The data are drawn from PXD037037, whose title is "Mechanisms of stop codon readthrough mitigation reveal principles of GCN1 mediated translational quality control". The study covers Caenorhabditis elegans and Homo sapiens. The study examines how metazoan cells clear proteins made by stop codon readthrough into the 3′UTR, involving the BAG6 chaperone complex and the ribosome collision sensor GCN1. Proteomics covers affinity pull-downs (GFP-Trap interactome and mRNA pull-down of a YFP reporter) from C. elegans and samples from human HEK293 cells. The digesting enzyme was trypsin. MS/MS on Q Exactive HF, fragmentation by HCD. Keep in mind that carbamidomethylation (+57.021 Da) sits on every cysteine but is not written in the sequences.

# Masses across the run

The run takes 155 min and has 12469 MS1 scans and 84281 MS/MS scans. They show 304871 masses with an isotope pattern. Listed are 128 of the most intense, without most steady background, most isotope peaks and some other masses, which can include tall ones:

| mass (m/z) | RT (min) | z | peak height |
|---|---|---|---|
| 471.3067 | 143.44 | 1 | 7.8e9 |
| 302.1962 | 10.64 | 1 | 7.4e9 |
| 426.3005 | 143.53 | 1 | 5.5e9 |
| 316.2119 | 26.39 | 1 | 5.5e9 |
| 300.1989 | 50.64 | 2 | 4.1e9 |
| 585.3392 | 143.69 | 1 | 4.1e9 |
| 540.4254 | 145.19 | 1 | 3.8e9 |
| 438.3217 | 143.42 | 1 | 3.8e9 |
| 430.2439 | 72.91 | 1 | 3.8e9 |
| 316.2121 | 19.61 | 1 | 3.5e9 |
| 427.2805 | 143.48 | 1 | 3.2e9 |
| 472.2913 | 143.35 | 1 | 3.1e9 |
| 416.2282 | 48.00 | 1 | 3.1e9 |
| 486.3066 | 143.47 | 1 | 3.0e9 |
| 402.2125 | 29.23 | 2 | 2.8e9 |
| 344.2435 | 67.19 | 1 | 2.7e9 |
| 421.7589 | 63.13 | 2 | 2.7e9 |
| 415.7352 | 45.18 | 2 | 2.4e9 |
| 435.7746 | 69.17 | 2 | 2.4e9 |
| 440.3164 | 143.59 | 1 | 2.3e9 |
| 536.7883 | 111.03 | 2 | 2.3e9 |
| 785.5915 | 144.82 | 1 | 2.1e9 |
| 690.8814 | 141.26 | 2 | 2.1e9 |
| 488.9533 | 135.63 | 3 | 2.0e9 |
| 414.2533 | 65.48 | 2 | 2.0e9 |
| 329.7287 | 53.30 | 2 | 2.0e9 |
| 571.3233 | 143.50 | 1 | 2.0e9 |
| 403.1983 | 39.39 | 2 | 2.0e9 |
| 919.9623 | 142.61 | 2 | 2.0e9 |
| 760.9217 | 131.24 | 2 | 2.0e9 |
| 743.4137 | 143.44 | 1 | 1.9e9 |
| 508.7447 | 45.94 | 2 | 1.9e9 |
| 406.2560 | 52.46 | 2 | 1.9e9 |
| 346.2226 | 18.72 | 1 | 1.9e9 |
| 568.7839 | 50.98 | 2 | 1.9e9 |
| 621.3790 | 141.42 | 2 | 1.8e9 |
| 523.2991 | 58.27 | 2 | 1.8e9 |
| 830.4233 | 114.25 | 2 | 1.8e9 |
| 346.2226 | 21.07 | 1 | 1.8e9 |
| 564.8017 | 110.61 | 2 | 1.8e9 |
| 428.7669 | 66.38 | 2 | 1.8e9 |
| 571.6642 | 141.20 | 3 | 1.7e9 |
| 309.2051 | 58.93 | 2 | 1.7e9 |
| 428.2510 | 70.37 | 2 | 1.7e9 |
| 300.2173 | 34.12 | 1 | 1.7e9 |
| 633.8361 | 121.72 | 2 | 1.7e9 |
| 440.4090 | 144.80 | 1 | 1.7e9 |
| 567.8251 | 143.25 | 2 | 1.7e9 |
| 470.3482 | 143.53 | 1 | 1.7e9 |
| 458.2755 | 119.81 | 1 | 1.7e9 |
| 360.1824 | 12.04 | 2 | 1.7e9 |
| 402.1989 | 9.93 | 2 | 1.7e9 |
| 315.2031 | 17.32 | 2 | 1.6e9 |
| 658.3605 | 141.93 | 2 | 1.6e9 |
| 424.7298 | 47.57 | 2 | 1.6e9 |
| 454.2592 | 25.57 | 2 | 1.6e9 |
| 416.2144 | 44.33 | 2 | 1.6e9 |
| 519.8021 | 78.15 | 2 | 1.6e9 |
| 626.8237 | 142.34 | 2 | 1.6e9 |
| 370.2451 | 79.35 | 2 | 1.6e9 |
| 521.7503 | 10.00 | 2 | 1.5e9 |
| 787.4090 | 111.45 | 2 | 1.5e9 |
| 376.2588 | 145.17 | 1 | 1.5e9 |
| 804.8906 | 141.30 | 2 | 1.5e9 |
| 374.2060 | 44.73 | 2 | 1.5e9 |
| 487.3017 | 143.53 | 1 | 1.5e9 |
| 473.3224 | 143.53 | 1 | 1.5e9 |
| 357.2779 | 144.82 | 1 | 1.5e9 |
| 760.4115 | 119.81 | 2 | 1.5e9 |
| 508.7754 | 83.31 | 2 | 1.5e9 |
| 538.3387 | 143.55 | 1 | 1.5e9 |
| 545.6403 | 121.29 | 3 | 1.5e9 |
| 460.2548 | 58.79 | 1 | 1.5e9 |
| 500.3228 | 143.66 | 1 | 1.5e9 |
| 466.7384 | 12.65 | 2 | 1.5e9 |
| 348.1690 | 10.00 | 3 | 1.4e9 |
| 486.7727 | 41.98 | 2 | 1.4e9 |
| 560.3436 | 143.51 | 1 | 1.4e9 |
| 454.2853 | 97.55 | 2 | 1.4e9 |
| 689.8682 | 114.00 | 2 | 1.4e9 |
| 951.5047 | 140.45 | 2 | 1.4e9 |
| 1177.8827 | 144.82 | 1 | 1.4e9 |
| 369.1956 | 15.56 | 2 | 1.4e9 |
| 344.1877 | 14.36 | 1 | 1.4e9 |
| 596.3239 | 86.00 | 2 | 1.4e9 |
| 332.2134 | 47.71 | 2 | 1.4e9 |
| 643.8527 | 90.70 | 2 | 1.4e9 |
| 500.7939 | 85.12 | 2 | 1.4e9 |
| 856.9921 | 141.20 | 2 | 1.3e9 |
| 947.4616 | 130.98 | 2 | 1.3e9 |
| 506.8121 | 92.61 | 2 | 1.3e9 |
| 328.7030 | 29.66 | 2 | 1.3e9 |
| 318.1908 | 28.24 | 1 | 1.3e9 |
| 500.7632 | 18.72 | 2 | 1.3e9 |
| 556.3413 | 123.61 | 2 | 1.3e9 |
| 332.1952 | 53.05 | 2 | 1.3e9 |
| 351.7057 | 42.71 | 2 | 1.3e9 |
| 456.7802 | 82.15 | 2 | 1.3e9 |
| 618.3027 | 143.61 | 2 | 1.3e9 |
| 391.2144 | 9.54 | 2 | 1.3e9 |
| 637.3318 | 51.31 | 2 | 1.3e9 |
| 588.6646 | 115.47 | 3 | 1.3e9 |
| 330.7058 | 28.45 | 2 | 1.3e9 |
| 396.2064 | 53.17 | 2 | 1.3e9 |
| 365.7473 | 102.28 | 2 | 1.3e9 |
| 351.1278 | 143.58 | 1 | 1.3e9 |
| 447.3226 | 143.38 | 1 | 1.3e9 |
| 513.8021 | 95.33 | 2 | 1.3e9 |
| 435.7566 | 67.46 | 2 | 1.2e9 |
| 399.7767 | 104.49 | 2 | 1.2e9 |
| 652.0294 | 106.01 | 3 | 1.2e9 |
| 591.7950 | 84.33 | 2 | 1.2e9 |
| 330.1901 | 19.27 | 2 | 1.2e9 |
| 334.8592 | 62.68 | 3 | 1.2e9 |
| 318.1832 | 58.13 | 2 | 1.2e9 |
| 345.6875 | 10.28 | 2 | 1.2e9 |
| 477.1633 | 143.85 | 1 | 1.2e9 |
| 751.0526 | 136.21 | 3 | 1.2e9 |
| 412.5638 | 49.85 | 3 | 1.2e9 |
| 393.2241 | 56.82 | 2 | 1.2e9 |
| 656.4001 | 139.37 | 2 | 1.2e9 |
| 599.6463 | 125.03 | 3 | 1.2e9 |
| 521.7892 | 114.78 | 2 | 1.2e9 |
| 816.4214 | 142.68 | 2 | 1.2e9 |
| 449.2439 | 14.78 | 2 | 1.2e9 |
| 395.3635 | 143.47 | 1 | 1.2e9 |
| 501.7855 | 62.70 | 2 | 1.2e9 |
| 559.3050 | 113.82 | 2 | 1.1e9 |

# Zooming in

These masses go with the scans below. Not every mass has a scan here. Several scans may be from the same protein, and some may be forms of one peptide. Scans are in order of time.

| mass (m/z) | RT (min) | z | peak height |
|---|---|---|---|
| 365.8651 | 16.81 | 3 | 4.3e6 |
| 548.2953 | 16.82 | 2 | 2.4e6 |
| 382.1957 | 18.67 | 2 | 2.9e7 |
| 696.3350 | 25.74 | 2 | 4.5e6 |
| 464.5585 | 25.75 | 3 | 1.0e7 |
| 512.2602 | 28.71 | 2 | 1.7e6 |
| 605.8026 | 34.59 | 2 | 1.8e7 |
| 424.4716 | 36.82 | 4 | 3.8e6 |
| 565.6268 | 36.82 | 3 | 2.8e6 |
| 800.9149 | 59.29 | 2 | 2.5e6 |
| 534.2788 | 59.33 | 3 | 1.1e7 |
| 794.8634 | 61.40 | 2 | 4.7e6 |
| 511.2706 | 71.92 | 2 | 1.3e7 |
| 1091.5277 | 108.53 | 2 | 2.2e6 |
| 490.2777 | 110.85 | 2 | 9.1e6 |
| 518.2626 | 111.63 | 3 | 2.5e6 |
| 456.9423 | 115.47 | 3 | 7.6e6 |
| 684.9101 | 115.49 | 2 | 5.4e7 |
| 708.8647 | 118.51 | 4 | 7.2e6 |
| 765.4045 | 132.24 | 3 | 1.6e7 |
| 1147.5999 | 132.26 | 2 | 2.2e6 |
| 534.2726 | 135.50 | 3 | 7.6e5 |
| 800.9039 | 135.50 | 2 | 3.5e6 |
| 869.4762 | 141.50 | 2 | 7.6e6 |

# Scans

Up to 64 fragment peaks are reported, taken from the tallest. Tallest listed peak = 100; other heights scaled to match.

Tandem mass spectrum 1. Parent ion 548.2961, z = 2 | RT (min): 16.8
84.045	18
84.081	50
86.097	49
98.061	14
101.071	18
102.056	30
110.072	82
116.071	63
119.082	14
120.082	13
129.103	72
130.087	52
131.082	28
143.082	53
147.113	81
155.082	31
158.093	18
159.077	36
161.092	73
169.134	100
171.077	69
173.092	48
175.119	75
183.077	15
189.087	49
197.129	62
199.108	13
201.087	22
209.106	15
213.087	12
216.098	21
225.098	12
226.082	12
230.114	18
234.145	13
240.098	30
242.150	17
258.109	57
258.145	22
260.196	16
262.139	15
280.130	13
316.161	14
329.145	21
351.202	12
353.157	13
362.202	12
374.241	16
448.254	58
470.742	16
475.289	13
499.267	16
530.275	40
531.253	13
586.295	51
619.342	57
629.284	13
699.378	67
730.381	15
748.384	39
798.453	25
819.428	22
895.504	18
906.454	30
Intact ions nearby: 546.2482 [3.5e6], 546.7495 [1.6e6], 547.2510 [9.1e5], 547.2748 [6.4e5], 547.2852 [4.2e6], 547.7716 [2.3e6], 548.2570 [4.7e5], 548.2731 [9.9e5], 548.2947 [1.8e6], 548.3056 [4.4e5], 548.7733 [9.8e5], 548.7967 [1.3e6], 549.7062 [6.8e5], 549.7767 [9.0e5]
Proposed sequence: EAPVISHQSK [99%]
Annotated peaks: imm(E-H2O) at 84.045, imm(K-NH3) at 84.081, imm(L/I) at 86.097, imm(Q) at 101.071, a1+ at 102.056, imm(H) at 110.072, y1-H2O+ at 129.103, y1-NH3+ at 130.087, y1+ at 147.113, a2+ at 173.092, b2-H2O+ at 183.077, b2+ at 201.087, y2+ at 234.145, b3-H2O+ at 280.130, int. SHQ at 353.157, y3+ at 362.202, y8++ at 448.254, y4+ at 499.267, y5+ at 586.295, y6+ at 699.378, y7+ at 798.453, y8+ at 895.504

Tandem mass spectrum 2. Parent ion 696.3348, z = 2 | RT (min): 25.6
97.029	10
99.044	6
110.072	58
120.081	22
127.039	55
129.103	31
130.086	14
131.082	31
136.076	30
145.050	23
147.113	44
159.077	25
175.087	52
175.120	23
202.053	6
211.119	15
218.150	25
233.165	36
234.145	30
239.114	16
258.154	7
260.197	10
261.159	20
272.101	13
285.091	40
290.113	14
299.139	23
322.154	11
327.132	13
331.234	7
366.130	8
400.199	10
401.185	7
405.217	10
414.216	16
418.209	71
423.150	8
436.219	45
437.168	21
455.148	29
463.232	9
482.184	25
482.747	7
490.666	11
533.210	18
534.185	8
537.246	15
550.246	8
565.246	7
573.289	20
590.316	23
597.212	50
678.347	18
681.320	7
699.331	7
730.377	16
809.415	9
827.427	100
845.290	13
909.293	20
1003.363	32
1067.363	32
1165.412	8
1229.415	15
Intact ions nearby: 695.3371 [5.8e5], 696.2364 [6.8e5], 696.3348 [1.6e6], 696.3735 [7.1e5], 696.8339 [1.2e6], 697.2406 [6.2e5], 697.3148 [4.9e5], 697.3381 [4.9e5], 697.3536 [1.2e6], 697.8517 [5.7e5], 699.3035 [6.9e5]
Proposed sequence: YYTHPPEQGTAK [99%]
Annotated peaks: imm(H) at 110.072, y1-H2O+ at 129.103, y1-NH3+ at 130.086, imm(Y) at 136.076, y1+ at 147.113, y2+ at 218.150, a2+ at 299.139, b2+ at 327.132, y8-H2O++ at 405.217, y8++ at 414.216, y9++ at 482.747, b9++ at 537.246, b4+ at 565.246, y7+ at 730.377, y8-H2O+ at 809.415, y8+ at 827.427

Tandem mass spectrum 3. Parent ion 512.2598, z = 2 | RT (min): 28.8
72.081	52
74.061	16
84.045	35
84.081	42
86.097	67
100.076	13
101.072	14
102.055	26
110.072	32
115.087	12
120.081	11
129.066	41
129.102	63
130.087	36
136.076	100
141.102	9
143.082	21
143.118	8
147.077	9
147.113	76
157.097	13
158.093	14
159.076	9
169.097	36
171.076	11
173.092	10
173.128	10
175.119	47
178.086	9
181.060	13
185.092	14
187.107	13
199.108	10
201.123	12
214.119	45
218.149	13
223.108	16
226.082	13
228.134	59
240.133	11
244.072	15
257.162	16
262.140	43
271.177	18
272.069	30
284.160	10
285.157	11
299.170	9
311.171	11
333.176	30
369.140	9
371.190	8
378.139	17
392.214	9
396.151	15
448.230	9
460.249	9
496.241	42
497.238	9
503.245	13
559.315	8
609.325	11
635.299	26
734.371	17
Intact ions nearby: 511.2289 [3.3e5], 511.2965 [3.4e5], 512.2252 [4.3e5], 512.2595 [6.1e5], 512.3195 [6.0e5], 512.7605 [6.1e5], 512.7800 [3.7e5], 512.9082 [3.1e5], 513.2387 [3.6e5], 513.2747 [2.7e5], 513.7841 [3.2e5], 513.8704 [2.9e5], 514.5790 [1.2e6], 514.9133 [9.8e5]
Proposed sequence: YSDVVNAQK [90%]
Annotated peaks: imm(V) at 72.081, imm(Q-NH3) at 84.045, imm(K-NH3) at 84.081, imm(Q) at 101.072, y1-H2O+ at 129.102, y1-NH3+ at 130.087, imm(Y) at 136.076, y1+ at 147.113, a2+ at 223.108, y2-H2O+ at 257.162, int. VNA at 285.157, y4+ at 460.249, p-H2O++ at 503.245, y5+ at 559.315

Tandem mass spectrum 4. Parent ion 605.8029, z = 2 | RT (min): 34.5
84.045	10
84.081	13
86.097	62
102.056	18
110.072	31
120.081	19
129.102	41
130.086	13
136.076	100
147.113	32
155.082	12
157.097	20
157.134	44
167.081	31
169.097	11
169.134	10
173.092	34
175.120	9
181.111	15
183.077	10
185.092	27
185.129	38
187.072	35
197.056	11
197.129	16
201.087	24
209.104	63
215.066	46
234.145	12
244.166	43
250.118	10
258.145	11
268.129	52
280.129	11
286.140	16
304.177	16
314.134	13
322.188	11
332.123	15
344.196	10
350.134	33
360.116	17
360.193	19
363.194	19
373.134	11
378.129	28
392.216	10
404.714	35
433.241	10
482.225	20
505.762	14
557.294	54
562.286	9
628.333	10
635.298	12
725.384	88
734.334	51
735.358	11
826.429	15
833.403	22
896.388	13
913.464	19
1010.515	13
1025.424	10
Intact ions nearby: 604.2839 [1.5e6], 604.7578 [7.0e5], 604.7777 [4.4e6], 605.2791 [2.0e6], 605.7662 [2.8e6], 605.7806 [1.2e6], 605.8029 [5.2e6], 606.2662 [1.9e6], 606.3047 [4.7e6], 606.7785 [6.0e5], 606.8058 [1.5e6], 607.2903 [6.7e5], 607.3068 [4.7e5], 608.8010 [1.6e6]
Proposed sequence: EAPSTPAPSEPK [99%]
Annotated peaks: imm(E-H2O) at 84.045, imm(K-NH3) at 84.081, a1+ at 102.056, y1-H2O+ at 129.102, y1-NH3+ at 130.086, y1+ at 147.113, a2+ at 173.092, b2-H2O+ at 183.077, b2+ at 201.087, y2+ at 244.166, int. PST-H2O at 268.129, b3-H2O+ at 280.129, int. PST at 286.140, int. PSE at 314.134, y7++ at 363.194, y8-H2O++ at 404.714, int. PAPSE at 482.225, y10++ at 505.762, y5+ at 557.294, y6+ at 628.333, y7+ at 725.384, y8+ at 826.429, y9+ at 913.464, y10+ at 1010.515

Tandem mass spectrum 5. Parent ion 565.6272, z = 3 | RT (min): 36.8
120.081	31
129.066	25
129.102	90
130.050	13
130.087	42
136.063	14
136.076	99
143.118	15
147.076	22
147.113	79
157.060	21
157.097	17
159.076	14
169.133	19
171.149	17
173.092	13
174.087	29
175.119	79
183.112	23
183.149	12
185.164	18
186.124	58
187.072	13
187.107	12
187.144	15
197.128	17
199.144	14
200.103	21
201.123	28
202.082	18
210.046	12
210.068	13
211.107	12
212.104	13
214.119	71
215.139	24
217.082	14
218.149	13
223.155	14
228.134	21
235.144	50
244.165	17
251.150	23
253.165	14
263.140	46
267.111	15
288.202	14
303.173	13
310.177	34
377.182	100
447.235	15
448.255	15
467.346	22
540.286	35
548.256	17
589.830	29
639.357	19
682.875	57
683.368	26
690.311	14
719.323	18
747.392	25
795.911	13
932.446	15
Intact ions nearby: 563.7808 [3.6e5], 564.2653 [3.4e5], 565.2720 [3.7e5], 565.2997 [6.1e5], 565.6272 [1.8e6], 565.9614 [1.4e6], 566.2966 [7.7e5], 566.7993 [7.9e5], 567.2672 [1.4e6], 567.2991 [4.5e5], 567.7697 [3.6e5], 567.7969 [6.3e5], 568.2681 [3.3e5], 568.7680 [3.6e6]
Proposed sequence: NSESVVHRLPEHYK [99%]
Annotated peaks: y1-H2O+ at 129.102, y1-NH3+ at 130.087, imm(Y) at 136.076, y2-NH3++ at 147.076, y1+ at 147.113, a2+ at 174.087, b2+ at 202.082, y2+ at 310.177, b7++ at 377.182, y3+ at 447.235, y8++ at 540.286, y9++ at 589.830, y10++ at 639.357, y11++ at 682.875, y12++ at 747.392

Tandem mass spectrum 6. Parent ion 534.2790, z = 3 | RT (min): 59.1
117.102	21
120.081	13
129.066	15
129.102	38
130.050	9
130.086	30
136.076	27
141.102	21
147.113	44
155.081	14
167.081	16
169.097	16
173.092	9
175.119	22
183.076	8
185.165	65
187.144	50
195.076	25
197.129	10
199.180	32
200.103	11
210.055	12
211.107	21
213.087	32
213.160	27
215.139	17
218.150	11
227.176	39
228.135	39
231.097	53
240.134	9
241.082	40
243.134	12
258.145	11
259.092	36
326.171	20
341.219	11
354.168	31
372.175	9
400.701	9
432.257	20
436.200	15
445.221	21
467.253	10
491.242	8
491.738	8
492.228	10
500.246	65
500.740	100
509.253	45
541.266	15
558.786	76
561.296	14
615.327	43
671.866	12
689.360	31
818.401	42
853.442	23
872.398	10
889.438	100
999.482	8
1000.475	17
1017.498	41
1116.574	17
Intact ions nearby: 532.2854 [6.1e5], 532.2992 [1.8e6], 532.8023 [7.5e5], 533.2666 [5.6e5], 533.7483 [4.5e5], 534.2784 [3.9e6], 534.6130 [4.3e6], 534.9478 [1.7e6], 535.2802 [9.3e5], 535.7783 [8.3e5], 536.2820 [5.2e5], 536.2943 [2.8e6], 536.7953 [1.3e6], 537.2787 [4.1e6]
Proposed sequence: EEILVQAEQEREK [99%]
Annotated peaks: y1-H2O+ at 129.102, y1-NH3+ at 130.086, y1+ at 147.113, int. LV-CO at 185.165, int. IL-CO at 199.180, int. QA at 200.103, int. LV at 213.160, int. EI-CO at 215.139, int. IL at 227.176, int. VQ at 228.135, a2+ at 231.097, b2-H2O+ at 241.082, int. EI at 243.134, y2-H2O+ at 258.145, b2+ at 259.092, int. LVQ at 341.219, b3-H2O+ at 354.168, b3+ at 372.175, y6-H2O++ at 400.701, y3+ at 432.257, y7++ at 445.221, b4-H2O+ at 467.253, y8-H2O++ at 500.246, y8-NH3++ at 500.740, y8++ at 509.253, y9++ at 558.786, y4+ at 561.296, y10++ at 615.327, y11++ at 671.866, y5+ at 689.360, y6+ at 818.401, y7-NH3+ at 872.398, y7+ at 889.438, y8-H2O+ at 999.482, y8-NH3+ at 1000.475, y8+ at 1017.498, y9+ at 1116.574

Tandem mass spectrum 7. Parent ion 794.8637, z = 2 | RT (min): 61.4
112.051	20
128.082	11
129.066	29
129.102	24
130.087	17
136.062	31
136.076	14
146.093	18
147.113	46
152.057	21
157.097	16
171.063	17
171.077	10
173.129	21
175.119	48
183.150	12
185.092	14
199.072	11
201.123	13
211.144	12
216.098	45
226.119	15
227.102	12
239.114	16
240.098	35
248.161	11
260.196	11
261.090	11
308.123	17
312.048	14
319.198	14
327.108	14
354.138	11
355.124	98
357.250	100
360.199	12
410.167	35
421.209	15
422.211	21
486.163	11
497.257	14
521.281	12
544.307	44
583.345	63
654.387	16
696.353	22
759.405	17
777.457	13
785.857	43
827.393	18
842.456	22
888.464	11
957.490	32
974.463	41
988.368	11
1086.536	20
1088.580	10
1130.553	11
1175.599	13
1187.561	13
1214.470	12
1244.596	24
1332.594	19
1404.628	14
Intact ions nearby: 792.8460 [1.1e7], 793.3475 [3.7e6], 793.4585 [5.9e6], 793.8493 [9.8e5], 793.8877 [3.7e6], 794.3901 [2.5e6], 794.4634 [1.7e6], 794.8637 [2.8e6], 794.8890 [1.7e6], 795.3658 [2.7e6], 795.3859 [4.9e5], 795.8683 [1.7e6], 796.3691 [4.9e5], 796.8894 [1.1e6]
Proposed sequence: QQDMEDSTAPEPLK [99%]
Annotated peaks: y1-H2O+ at 129.102, y1-NH3+ at 130.087, y1+ at 147.113, int. PL-CO at 183.150, int. PL at 211.144, int. PE at 227.102, b2-H2O+ at 239.114, b2-NH3+ at 240.098, y2+ at 260.196, int. ME at 261.090, b3-H2O+ at 354.138, b3-NH3+ at 355.124, y3+ at 357.250, b4-NH3+ at 486.163, y5+ at 583.345, y6+ at 654.387, p-H2O++ at 785.857, y8+ at 842.456, y9+ at 957.490, b9-H2O+ at 988.368, y10+ at 1086.536, b11-H2O+ at 1214.470, y12+ at 1332.594

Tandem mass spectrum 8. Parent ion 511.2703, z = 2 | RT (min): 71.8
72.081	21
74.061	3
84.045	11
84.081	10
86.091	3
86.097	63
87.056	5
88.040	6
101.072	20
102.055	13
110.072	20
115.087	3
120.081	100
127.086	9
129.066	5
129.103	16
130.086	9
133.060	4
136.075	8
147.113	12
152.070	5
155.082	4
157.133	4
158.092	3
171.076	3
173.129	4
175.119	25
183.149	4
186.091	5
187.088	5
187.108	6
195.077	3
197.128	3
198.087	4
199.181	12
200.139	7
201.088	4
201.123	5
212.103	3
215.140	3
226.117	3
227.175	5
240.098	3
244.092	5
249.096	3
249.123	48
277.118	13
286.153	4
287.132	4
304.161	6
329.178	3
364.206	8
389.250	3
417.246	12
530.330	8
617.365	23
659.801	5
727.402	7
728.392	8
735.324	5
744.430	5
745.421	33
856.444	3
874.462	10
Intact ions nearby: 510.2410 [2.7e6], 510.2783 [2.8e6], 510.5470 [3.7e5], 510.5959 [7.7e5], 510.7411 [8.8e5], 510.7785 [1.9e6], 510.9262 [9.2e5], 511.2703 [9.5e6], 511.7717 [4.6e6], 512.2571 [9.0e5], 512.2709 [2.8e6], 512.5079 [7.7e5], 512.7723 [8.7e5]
Proposed sequence: FEQSLLER [99%]
Annotated peaks: imm(E-H2O) at 84.045, imm(L/I) at 86.097, imm(Q) at 101.072, imm(E) at 102.055, imm(F) at 120.081, y1-NH3+ at 158.092, int. SL-CO at 173.129, y1+ at 175.119, int. LL-CO at 199.181, int. SL at 201.123, int. LL at 227.175, a2+ at 249.123, b2+ at 277.118, y2-H2O+ at 286.153, y2-NH3+ at 287.132, y2+ at 304.161, y6-H2O++ at 364.206, y3+ at 417.246, y4+ at 530.330, y5+ at 617.365, y6-NH3+ at 728.392, y6+ at 745.421, y7+ at 874.462

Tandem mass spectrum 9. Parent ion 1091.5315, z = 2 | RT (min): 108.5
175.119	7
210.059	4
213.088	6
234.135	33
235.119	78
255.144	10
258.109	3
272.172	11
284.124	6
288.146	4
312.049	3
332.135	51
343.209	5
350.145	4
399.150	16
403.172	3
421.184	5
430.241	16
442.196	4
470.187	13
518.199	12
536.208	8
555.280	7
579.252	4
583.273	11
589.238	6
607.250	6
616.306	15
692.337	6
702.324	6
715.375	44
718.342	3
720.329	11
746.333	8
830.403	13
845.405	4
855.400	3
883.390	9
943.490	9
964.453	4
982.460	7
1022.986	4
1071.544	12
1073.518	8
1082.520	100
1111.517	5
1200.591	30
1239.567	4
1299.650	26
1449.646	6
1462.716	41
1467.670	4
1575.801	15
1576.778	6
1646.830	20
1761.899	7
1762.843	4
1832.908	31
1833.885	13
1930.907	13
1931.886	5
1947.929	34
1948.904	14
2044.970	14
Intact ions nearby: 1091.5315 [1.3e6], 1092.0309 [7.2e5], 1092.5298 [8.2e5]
Proposed sequence: HPDADALYVEQIDVGESAPR [99%]
Annotated peaks: y1+ at 175.119, int. PD at 213.088, b2+ at 235.119, y2-NH3+ at 255.144, int. EQ at 258.109, y2+ at 272.172, int. PDA at 284.124, b3-H2O+ at 332.135, y3+ at 343.209, b3+ at 350.145, int. PDAD at 399.150, b4-H2O+ at 403.172, b4+ at 421.184, y4+ at 430.241, int. PDADA at 470.187, b5-H2O+ at 518.199, b5+ at 536.208, a6+ at 579.252, int. PDADAL at 583.273, b6-H2O+ at 589.238, b6+ at 607.250, y6+ at 616.306, a7+ at 692.337, b7-H2O+ at 702.324, y7+ at 715.375, b7+ at 720.329, y8+ at 830.403, a8+ at 855.400, b8+ at 883.390, y9+ at 943.490, b9-H2O+ at 964.453, b9+ at 982.460, y19++ at 1022.986, y10+ at 1071.544, p-H2O++ at 1082.520, b10+ at 1111.517, y11+ at 1200.591, b11+ at 1239.567, y12+ at 1299.650, b13-H2O+ at 1449.646, y13+ at 1462.716, b13+ at 1467.670, y14+ at 1575.801, y15+ at 1646.830, y17+ at 1832.908, y18-NH3+ at 1930.907, y18+ at 1947.929, y19+ at 2044.970

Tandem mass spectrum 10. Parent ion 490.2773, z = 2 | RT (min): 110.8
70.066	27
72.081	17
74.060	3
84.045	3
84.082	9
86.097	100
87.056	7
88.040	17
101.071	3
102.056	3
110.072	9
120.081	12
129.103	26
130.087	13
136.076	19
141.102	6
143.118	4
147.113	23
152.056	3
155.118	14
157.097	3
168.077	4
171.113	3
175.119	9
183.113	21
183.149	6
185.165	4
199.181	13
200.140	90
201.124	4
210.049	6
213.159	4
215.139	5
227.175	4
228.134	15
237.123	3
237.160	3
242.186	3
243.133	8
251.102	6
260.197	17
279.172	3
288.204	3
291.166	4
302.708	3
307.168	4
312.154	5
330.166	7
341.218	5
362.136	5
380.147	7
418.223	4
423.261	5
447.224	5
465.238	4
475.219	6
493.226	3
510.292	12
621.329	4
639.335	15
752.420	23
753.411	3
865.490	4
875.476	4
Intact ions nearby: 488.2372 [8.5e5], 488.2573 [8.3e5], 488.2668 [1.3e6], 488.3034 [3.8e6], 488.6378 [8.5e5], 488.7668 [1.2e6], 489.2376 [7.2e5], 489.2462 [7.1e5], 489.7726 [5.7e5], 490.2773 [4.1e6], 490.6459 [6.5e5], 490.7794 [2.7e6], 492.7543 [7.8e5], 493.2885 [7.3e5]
Proposed sequence: NLLESYLK [99%]
Annotated peaks: imm(E-H2O) at 84.045, imm(K-NH3) at 84.082, imm(L/I) at 86.097, a1+ at 87.056, imm(E) at 102.056, y1-H2O+ at 129.103, y1-NH3+ at 130.087, imm(Y) at 136.076, y1+ at 147.113, int. LL-CO at 199.181, a2+ at 200.140, int. LE-CO at 215.139, int. LL at 227.175, b2+ at 228.134, y2-H2O+ at 242.186, int. LE at 243.133, int. SY at 251.102, y2+ at 260.197, int. LES-H2O at 312.154, int. LES at 330.166, b3+ at 341.218, int. ESY-H2O at 362.136, int. ESY at 380.147, y3+ at 423.261, int. LESY at 493.226, y4+ at 510.292, y5-H2O+ at 621.329, y5+ at 639.335, y6+ at 752.420

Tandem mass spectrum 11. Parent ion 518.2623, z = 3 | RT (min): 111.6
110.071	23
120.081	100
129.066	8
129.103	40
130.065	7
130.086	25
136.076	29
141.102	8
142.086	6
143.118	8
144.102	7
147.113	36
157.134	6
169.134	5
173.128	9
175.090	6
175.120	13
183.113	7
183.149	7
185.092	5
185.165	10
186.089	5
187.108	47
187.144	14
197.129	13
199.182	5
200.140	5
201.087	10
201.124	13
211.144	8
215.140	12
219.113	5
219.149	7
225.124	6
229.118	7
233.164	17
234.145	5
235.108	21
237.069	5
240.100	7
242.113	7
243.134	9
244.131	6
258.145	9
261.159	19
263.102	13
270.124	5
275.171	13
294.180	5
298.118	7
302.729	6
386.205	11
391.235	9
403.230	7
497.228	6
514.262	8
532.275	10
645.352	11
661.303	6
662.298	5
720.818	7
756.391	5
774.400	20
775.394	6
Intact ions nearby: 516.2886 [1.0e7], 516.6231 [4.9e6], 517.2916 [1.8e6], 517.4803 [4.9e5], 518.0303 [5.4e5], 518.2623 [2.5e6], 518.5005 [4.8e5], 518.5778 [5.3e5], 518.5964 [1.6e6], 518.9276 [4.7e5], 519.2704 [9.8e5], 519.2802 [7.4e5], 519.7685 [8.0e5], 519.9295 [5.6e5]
Proposed sequence: MASTAAFVELEQGAK [90%]
Annotated peaks: imm(F) at 120.081, y1-H2O+ at 129.103, y1-NH3+ at 130.086, y1+ at 147.113, a2+ at 175.090, y2-H2O+ at 200.140, y2-NH3+ at 201.124, int. TAA at 244.131, y3-NH3+ at 258.145, y3+ at 275.171, y4-NH3+ at 386.205, y4+ at 403.230, y5-H2O+ at 514.262, y5+ at 532.275, y6+ at 645.352, b7-H2O+ at 662.298, y7-H2O+ at 756.391, y7+ at 774.400

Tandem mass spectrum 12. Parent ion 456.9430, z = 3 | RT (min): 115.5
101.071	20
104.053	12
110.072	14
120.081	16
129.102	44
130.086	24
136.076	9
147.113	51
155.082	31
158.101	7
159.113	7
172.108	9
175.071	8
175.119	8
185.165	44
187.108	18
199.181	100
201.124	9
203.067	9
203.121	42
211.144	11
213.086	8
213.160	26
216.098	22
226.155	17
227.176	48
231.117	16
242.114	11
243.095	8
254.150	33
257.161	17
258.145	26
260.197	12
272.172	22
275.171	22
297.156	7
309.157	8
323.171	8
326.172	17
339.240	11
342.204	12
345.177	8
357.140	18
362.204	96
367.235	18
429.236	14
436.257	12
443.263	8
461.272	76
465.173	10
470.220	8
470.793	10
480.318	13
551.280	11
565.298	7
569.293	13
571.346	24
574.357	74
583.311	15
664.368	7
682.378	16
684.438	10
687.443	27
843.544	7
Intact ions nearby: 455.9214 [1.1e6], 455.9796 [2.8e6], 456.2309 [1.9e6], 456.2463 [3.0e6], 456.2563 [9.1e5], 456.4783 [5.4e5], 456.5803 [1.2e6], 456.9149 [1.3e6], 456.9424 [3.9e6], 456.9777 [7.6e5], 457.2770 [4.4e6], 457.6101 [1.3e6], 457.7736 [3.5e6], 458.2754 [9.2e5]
Proposed sequence: LIDSPGVILVSQK [99%]
Annotated peaks: imm(Q) at 101.071, y1-H2O+ at 129.102, y1-NH3+ at 130.086, y1+ at 147.113, int. PG at 155.082, int. VS-CO at 159.113, int. DS-CO at 175.071, int. VI-CO at 185.165, int. VS at 187.108, a2+ at 199.181, int. DS at 203.067, int. VI at 213.160, int. SQ at 216.098, b2+ at 227.176, int. SPG at 242.114, int. PGV at 254.150, y2-H2O+ at 257.161, y2-NH3+ at 258.145, y2+ at 275.171, b3+ at 342.204, y3-NH3+ at 345.177, int. DSPG at 357.140, y3+ at 362.204, int. PGVI at 367.235, b4+ at 429.236, y4-H2O+ at 443.263, y4+ at 461.272, y9++ at 470.793, int. PGVIL at 480.318, b6-H2O+ at 565.298, y5+ at 574.357, b6+ at 583.311, b7-H2O+ at 664.368, b7+ at 682.378, y6+ at 687.443

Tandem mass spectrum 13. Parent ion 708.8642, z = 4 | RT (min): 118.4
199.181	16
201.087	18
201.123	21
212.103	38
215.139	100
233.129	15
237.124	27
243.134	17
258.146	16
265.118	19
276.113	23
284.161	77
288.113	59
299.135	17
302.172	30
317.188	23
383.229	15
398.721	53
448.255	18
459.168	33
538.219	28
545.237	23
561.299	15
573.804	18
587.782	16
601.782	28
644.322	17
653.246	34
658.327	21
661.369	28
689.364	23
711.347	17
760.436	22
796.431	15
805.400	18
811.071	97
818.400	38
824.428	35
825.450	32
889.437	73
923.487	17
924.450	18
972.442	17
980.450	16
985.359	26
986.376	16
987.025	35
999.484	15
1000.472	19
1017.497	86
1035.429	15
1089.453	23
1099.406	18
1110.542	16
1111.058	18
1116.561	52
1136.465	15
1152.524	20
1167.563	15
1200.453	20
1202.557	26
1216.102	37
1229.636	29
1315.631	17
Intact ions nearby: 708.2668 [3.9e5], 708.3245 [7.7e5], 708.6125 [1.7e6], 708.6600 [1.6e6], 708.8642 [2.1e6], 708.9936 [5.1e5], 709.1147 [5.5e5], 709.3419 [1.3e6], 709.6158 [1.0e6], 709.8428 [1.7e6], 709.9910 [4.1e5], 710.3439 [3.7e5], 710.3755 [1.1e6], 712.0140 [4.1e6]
Proposed sequence: TISVPNSCPFKEEILVQAEQEREK as its M+1 isotope [99%]
Annotated peaks: int. AE at 201.087, int. IS at 201.123, int. PN at 212.103, b2+ at 215.139, int. EI at 243.134, y2-H2O+ at 258.146, b3-H2O+ at 284.161, int. PNS at 299.135, b3+ at 302.172, b4-H2O+ at 383.229, y11+++ at 448.255, int. PNSC at 459.168, y4+ at 561.299, y5+ at 689.364, y20+++ at 811.071, y6+ at 818.400, y7+ at 889.437, y16++ at 987.025, y8-H2O+ at 999.484, y8-NH3+ at 1000.472, y8+ at 1017.497, y18++ at 1110.542, y9+ at 1116.561, y19++ at 1167.563, y20++ at 1216.102, y10+ at 1229.636

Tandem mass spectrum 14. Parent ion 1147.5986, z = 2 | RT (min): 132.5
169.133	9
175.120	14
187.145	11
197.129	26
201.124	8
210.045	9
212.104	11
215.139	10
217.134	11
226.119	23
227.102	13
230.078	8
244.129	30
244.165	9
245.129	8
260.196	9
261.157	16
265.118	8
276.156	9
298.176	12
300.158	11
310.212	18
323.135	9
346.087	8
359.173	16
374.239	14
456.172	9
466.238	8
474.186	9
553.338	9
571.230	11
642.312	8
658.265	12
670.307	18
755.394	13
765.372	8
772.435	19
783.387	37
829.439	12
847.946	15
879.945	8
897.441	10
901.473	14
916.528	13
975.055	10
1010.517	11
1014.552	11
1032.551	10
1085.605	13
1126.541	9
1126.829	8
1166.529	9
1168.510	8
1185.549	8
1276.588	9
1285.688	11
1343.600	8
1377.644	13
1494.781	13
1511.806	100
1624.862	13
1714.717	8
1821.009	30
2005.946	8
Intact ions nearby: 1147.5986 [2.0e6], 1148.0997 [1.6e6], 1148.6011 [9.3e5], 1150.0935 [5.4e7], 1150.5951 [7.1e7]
Proposed sequence: DDDKPVLPESLALEGNVQLNK [99%]
Annotated peaks: int. PV-CO at 169.133, int. PV at 197.129, int. SL at 201.124, int. PE at 227.102, y2-NH3+ at 244.129, y2+ at 261.157, int. LEG at 300.158, int. PVL at 310.212, b3+ at 346.087, y3+ at 374.239, b4-H2O+ at 456.172, b4+ at 474.186, b5+ at 571.230, a6+ at 642.312, b6+ at 670.307, y7-NH3+ at 755.394, b7-H2O+ at 765.372, y7+ at 772.435, b7+ at 783.387, y8+ at 901.473, y18++ at 975.055, y9+ at 1014.552, y19++ at 1032.551, y10+ at 1085.605, y12+ at 1285.688, y14-NH3+ at 1494.781, y14+ at 1511.806, y15+ at 1624.862, y17+ at 1821.009

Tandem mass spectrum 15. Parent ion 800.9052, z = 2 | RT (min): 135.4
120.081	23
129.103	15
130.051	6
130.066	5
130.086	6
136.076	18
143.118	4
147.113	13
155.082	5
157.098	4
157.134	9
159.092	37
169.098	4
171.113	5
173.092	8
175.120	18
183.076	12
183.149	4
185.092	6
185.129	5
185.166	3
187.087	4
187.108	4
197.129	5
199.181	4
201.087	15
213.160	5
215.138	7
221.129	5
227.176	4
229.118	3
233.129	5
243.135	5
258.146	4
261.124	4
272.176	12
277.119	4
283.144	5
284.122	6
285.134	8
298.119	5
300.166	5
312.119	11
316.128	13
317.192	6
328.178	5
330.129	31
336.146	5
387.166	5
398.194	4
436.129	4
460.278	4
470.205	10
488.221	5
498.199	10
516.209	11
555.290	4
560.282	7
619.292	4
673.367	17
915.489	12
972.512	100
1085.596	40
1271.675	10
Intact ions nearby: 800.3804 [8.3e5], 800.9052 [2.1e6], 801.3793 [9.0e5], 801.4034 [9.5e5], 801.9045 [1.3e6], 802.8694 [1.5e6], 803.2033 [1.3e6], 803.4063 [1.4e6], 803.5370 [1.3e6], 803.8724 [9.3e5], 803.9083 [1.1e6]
Proposed sequence: EAEWIGLELNEAAR [99%]
Annotated peaks: int. IG-CO at 143.118, imm(W) at 159.092, int. IG at 171.113, a2+ at 173.092, y1+ at 175.120, b2-H2O+ at 183.076, b2+ at 201.087, int. LE-CO at 215.138, int. LE at 243.135, int. EW-H2O at 298.119, y3-NH3+ at 300.166, b3-H2O+ at 312.119, int. EW at 316.128, y3+ at 317.192, b3+ at 330.129, int. AEW at 387.166, b4-H2O+ at 498.199, b4+ at 516.209, y5+ at 560.282, y6+ at 673.367, y8+ at 915.489, y9+ at 972.512, y10+ at 1085.596, y11+ at 1271.675

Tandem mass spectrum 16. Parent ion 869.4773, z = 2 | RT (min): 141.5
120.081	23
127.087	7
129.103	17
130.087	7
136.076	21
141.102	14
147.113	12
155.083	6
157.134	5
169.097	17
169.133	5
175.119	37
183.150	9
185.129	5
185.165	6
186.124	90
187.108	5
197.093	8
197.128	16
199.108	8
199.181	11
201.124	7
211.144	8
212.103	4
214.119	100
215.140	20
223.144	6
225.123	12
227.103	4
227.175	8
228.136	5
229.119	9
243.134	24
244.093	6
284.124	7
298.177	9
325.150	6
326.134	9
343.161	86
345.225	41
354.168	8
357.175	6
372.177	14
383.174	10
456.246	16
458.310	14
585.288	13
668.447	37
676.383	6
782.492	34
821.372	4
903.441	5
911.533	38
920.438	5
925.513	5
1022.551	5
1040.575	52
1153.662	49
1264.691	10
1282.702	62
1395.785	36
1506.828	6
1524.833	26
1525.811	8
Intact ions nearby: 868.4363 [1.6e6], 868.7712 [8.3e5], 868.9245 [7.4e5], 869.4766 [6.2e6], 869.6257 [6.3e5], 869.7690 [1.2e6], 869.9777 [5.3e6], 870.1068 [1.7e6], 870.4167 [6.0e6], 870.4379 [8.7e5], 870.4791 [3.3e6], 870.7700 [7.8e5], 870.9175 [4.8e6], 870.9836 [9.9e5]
Proposed sequence: NVEIELEENPIIGIR [99%]
Annotated peaks: y1+ at 175.119, int. PI-CO at 183.150, a2+ at 186.124, b2-NH3+ at 197.093, int. II-CO at 199.181, int. VE-CO at 201.124, int. PI at 211.144, int. NP at 212.103, b2+ at 214.119, int. EI-CO at 215.140, int. EI-H2O at 225.123, int. II at 227.175, int. VE at 229.119, int. EI at 243.134, int. EN at 244.093, b3-H2O+ at 325.150, b3-NH3+ at 326.134, b3+ at 343.161, y3+ at 345.225, int. EIE-H2O at 354.168, int. EIE at 372.177, b4+ at 456.246, y4+ at 458.310, b5+ at 585.288, y6+ at 668.447, y7+ at 782.492, y8+ at 911.533, y9+ at 1040.575, y10+ at 1153.662, y11-H2O+ at 1264.691, y11+ at 1282.702, y12+ at 1395.785, y13-H2O+ at 1506.828, y13+ at 1524.833

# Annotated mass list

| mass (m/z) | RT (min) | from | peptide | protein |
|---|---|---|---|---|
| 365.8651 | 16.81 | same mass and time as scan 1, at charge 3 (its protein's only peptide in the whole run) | EAPVISHQSK | Transmembrane protein (O17834) (rests on one peptide) |
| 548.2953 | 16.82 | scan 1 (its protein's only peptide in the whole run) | EAPVISHQSK | Transmembrane protein (O17834) (rests on one peptide) |
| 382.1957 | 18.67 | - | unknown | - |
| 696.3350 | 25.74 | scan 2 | YYTHPPEQGTAK | nst-1 |
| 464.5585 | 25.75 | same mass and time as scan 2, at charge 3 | YYTHPPEQGTAK | nst-1 |
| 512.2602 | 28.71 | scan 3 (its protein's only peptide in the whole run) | YSDVVNAQK | mog-3 (rests on one peptide) |
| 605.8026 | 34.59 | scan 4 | EAPSTPAPSEPK | mars-1 |
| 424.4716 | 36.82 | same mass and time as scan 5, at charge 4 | NSESVVHRLPEHYK | mrpl-28 |
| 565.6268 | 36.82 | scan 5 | NSESVVHRLPEHYK | mrpl-28 |
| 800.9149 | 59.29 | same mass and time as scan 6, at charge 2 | EEILVQAEQEREK | nst-1 |
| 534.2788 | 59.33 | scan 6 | EEILVQAEQEREK | nst-1 |
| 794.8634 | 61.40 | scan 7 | QQDMEDSTAPEPLK | mrpl-28 |
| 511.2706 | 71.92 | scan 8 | FEQSLLER | mrpl-28 |
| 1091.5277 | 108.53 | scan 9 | HPDADALYVEQIDVGESAPR | mars-1 |
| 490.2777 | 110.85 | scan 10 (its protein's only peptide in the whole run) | NLLESYLK | algn-3 (rests on one peptide) |
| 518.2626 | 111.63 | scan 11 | MASTAAFVELEQGAK | mars-1 |
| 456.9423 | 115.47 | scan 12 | LIDSPGVILVSQK | nst-1 |
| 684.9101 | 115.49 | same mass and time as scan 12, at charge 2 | LIDSPGVILVSQK | nst-1 |
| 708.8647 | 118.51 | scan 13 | TISVPNSCPFKEEILVQAEQEREK as its M+1 isotope | nst-1 |
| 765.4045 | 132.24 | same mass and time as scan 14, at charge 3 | DDDKPVLPESLALEGNVQLNK | nst-1 |
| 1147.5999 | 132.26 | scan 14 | DDDKPVLPESLALEGNVQLNK | nst-1 |
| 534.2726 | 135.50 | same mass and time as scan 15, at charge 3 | EAEWIGLELNEAAR | mrpl-28 |
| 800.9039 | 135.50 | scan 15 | EAEWIGLELNEAAR | mrpl-28 |
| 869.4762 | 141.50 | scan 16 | NVEIELEENPIIGIR | mrpl-28 |

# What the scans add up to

- Scans 2, 6, 12, 13 and 14: 5 peptides of Guanine nucleotide-binding protein-like 3 homolog (nst-1, Q21086). These scans cover residues 48-71, 308-320, 409-420 and 498-518 of its 556 residues.
- Scans 4, 9 and 11: 3 peptides of Methionine--tRNA ligase, cytoplasmic (mars-1, Q20970). These scans cover residues 624-638, 723-734 and 773-792 of its 917 residues.
- Scans 5, 7, 8, 15 and 16: 5 peptides of Large ribosomal subunit protein bL28m (mrpl-28, O76606). These scans cover residues 37-50, 80-94, 226-239, 241-254 and 257-264 of its 310 residues.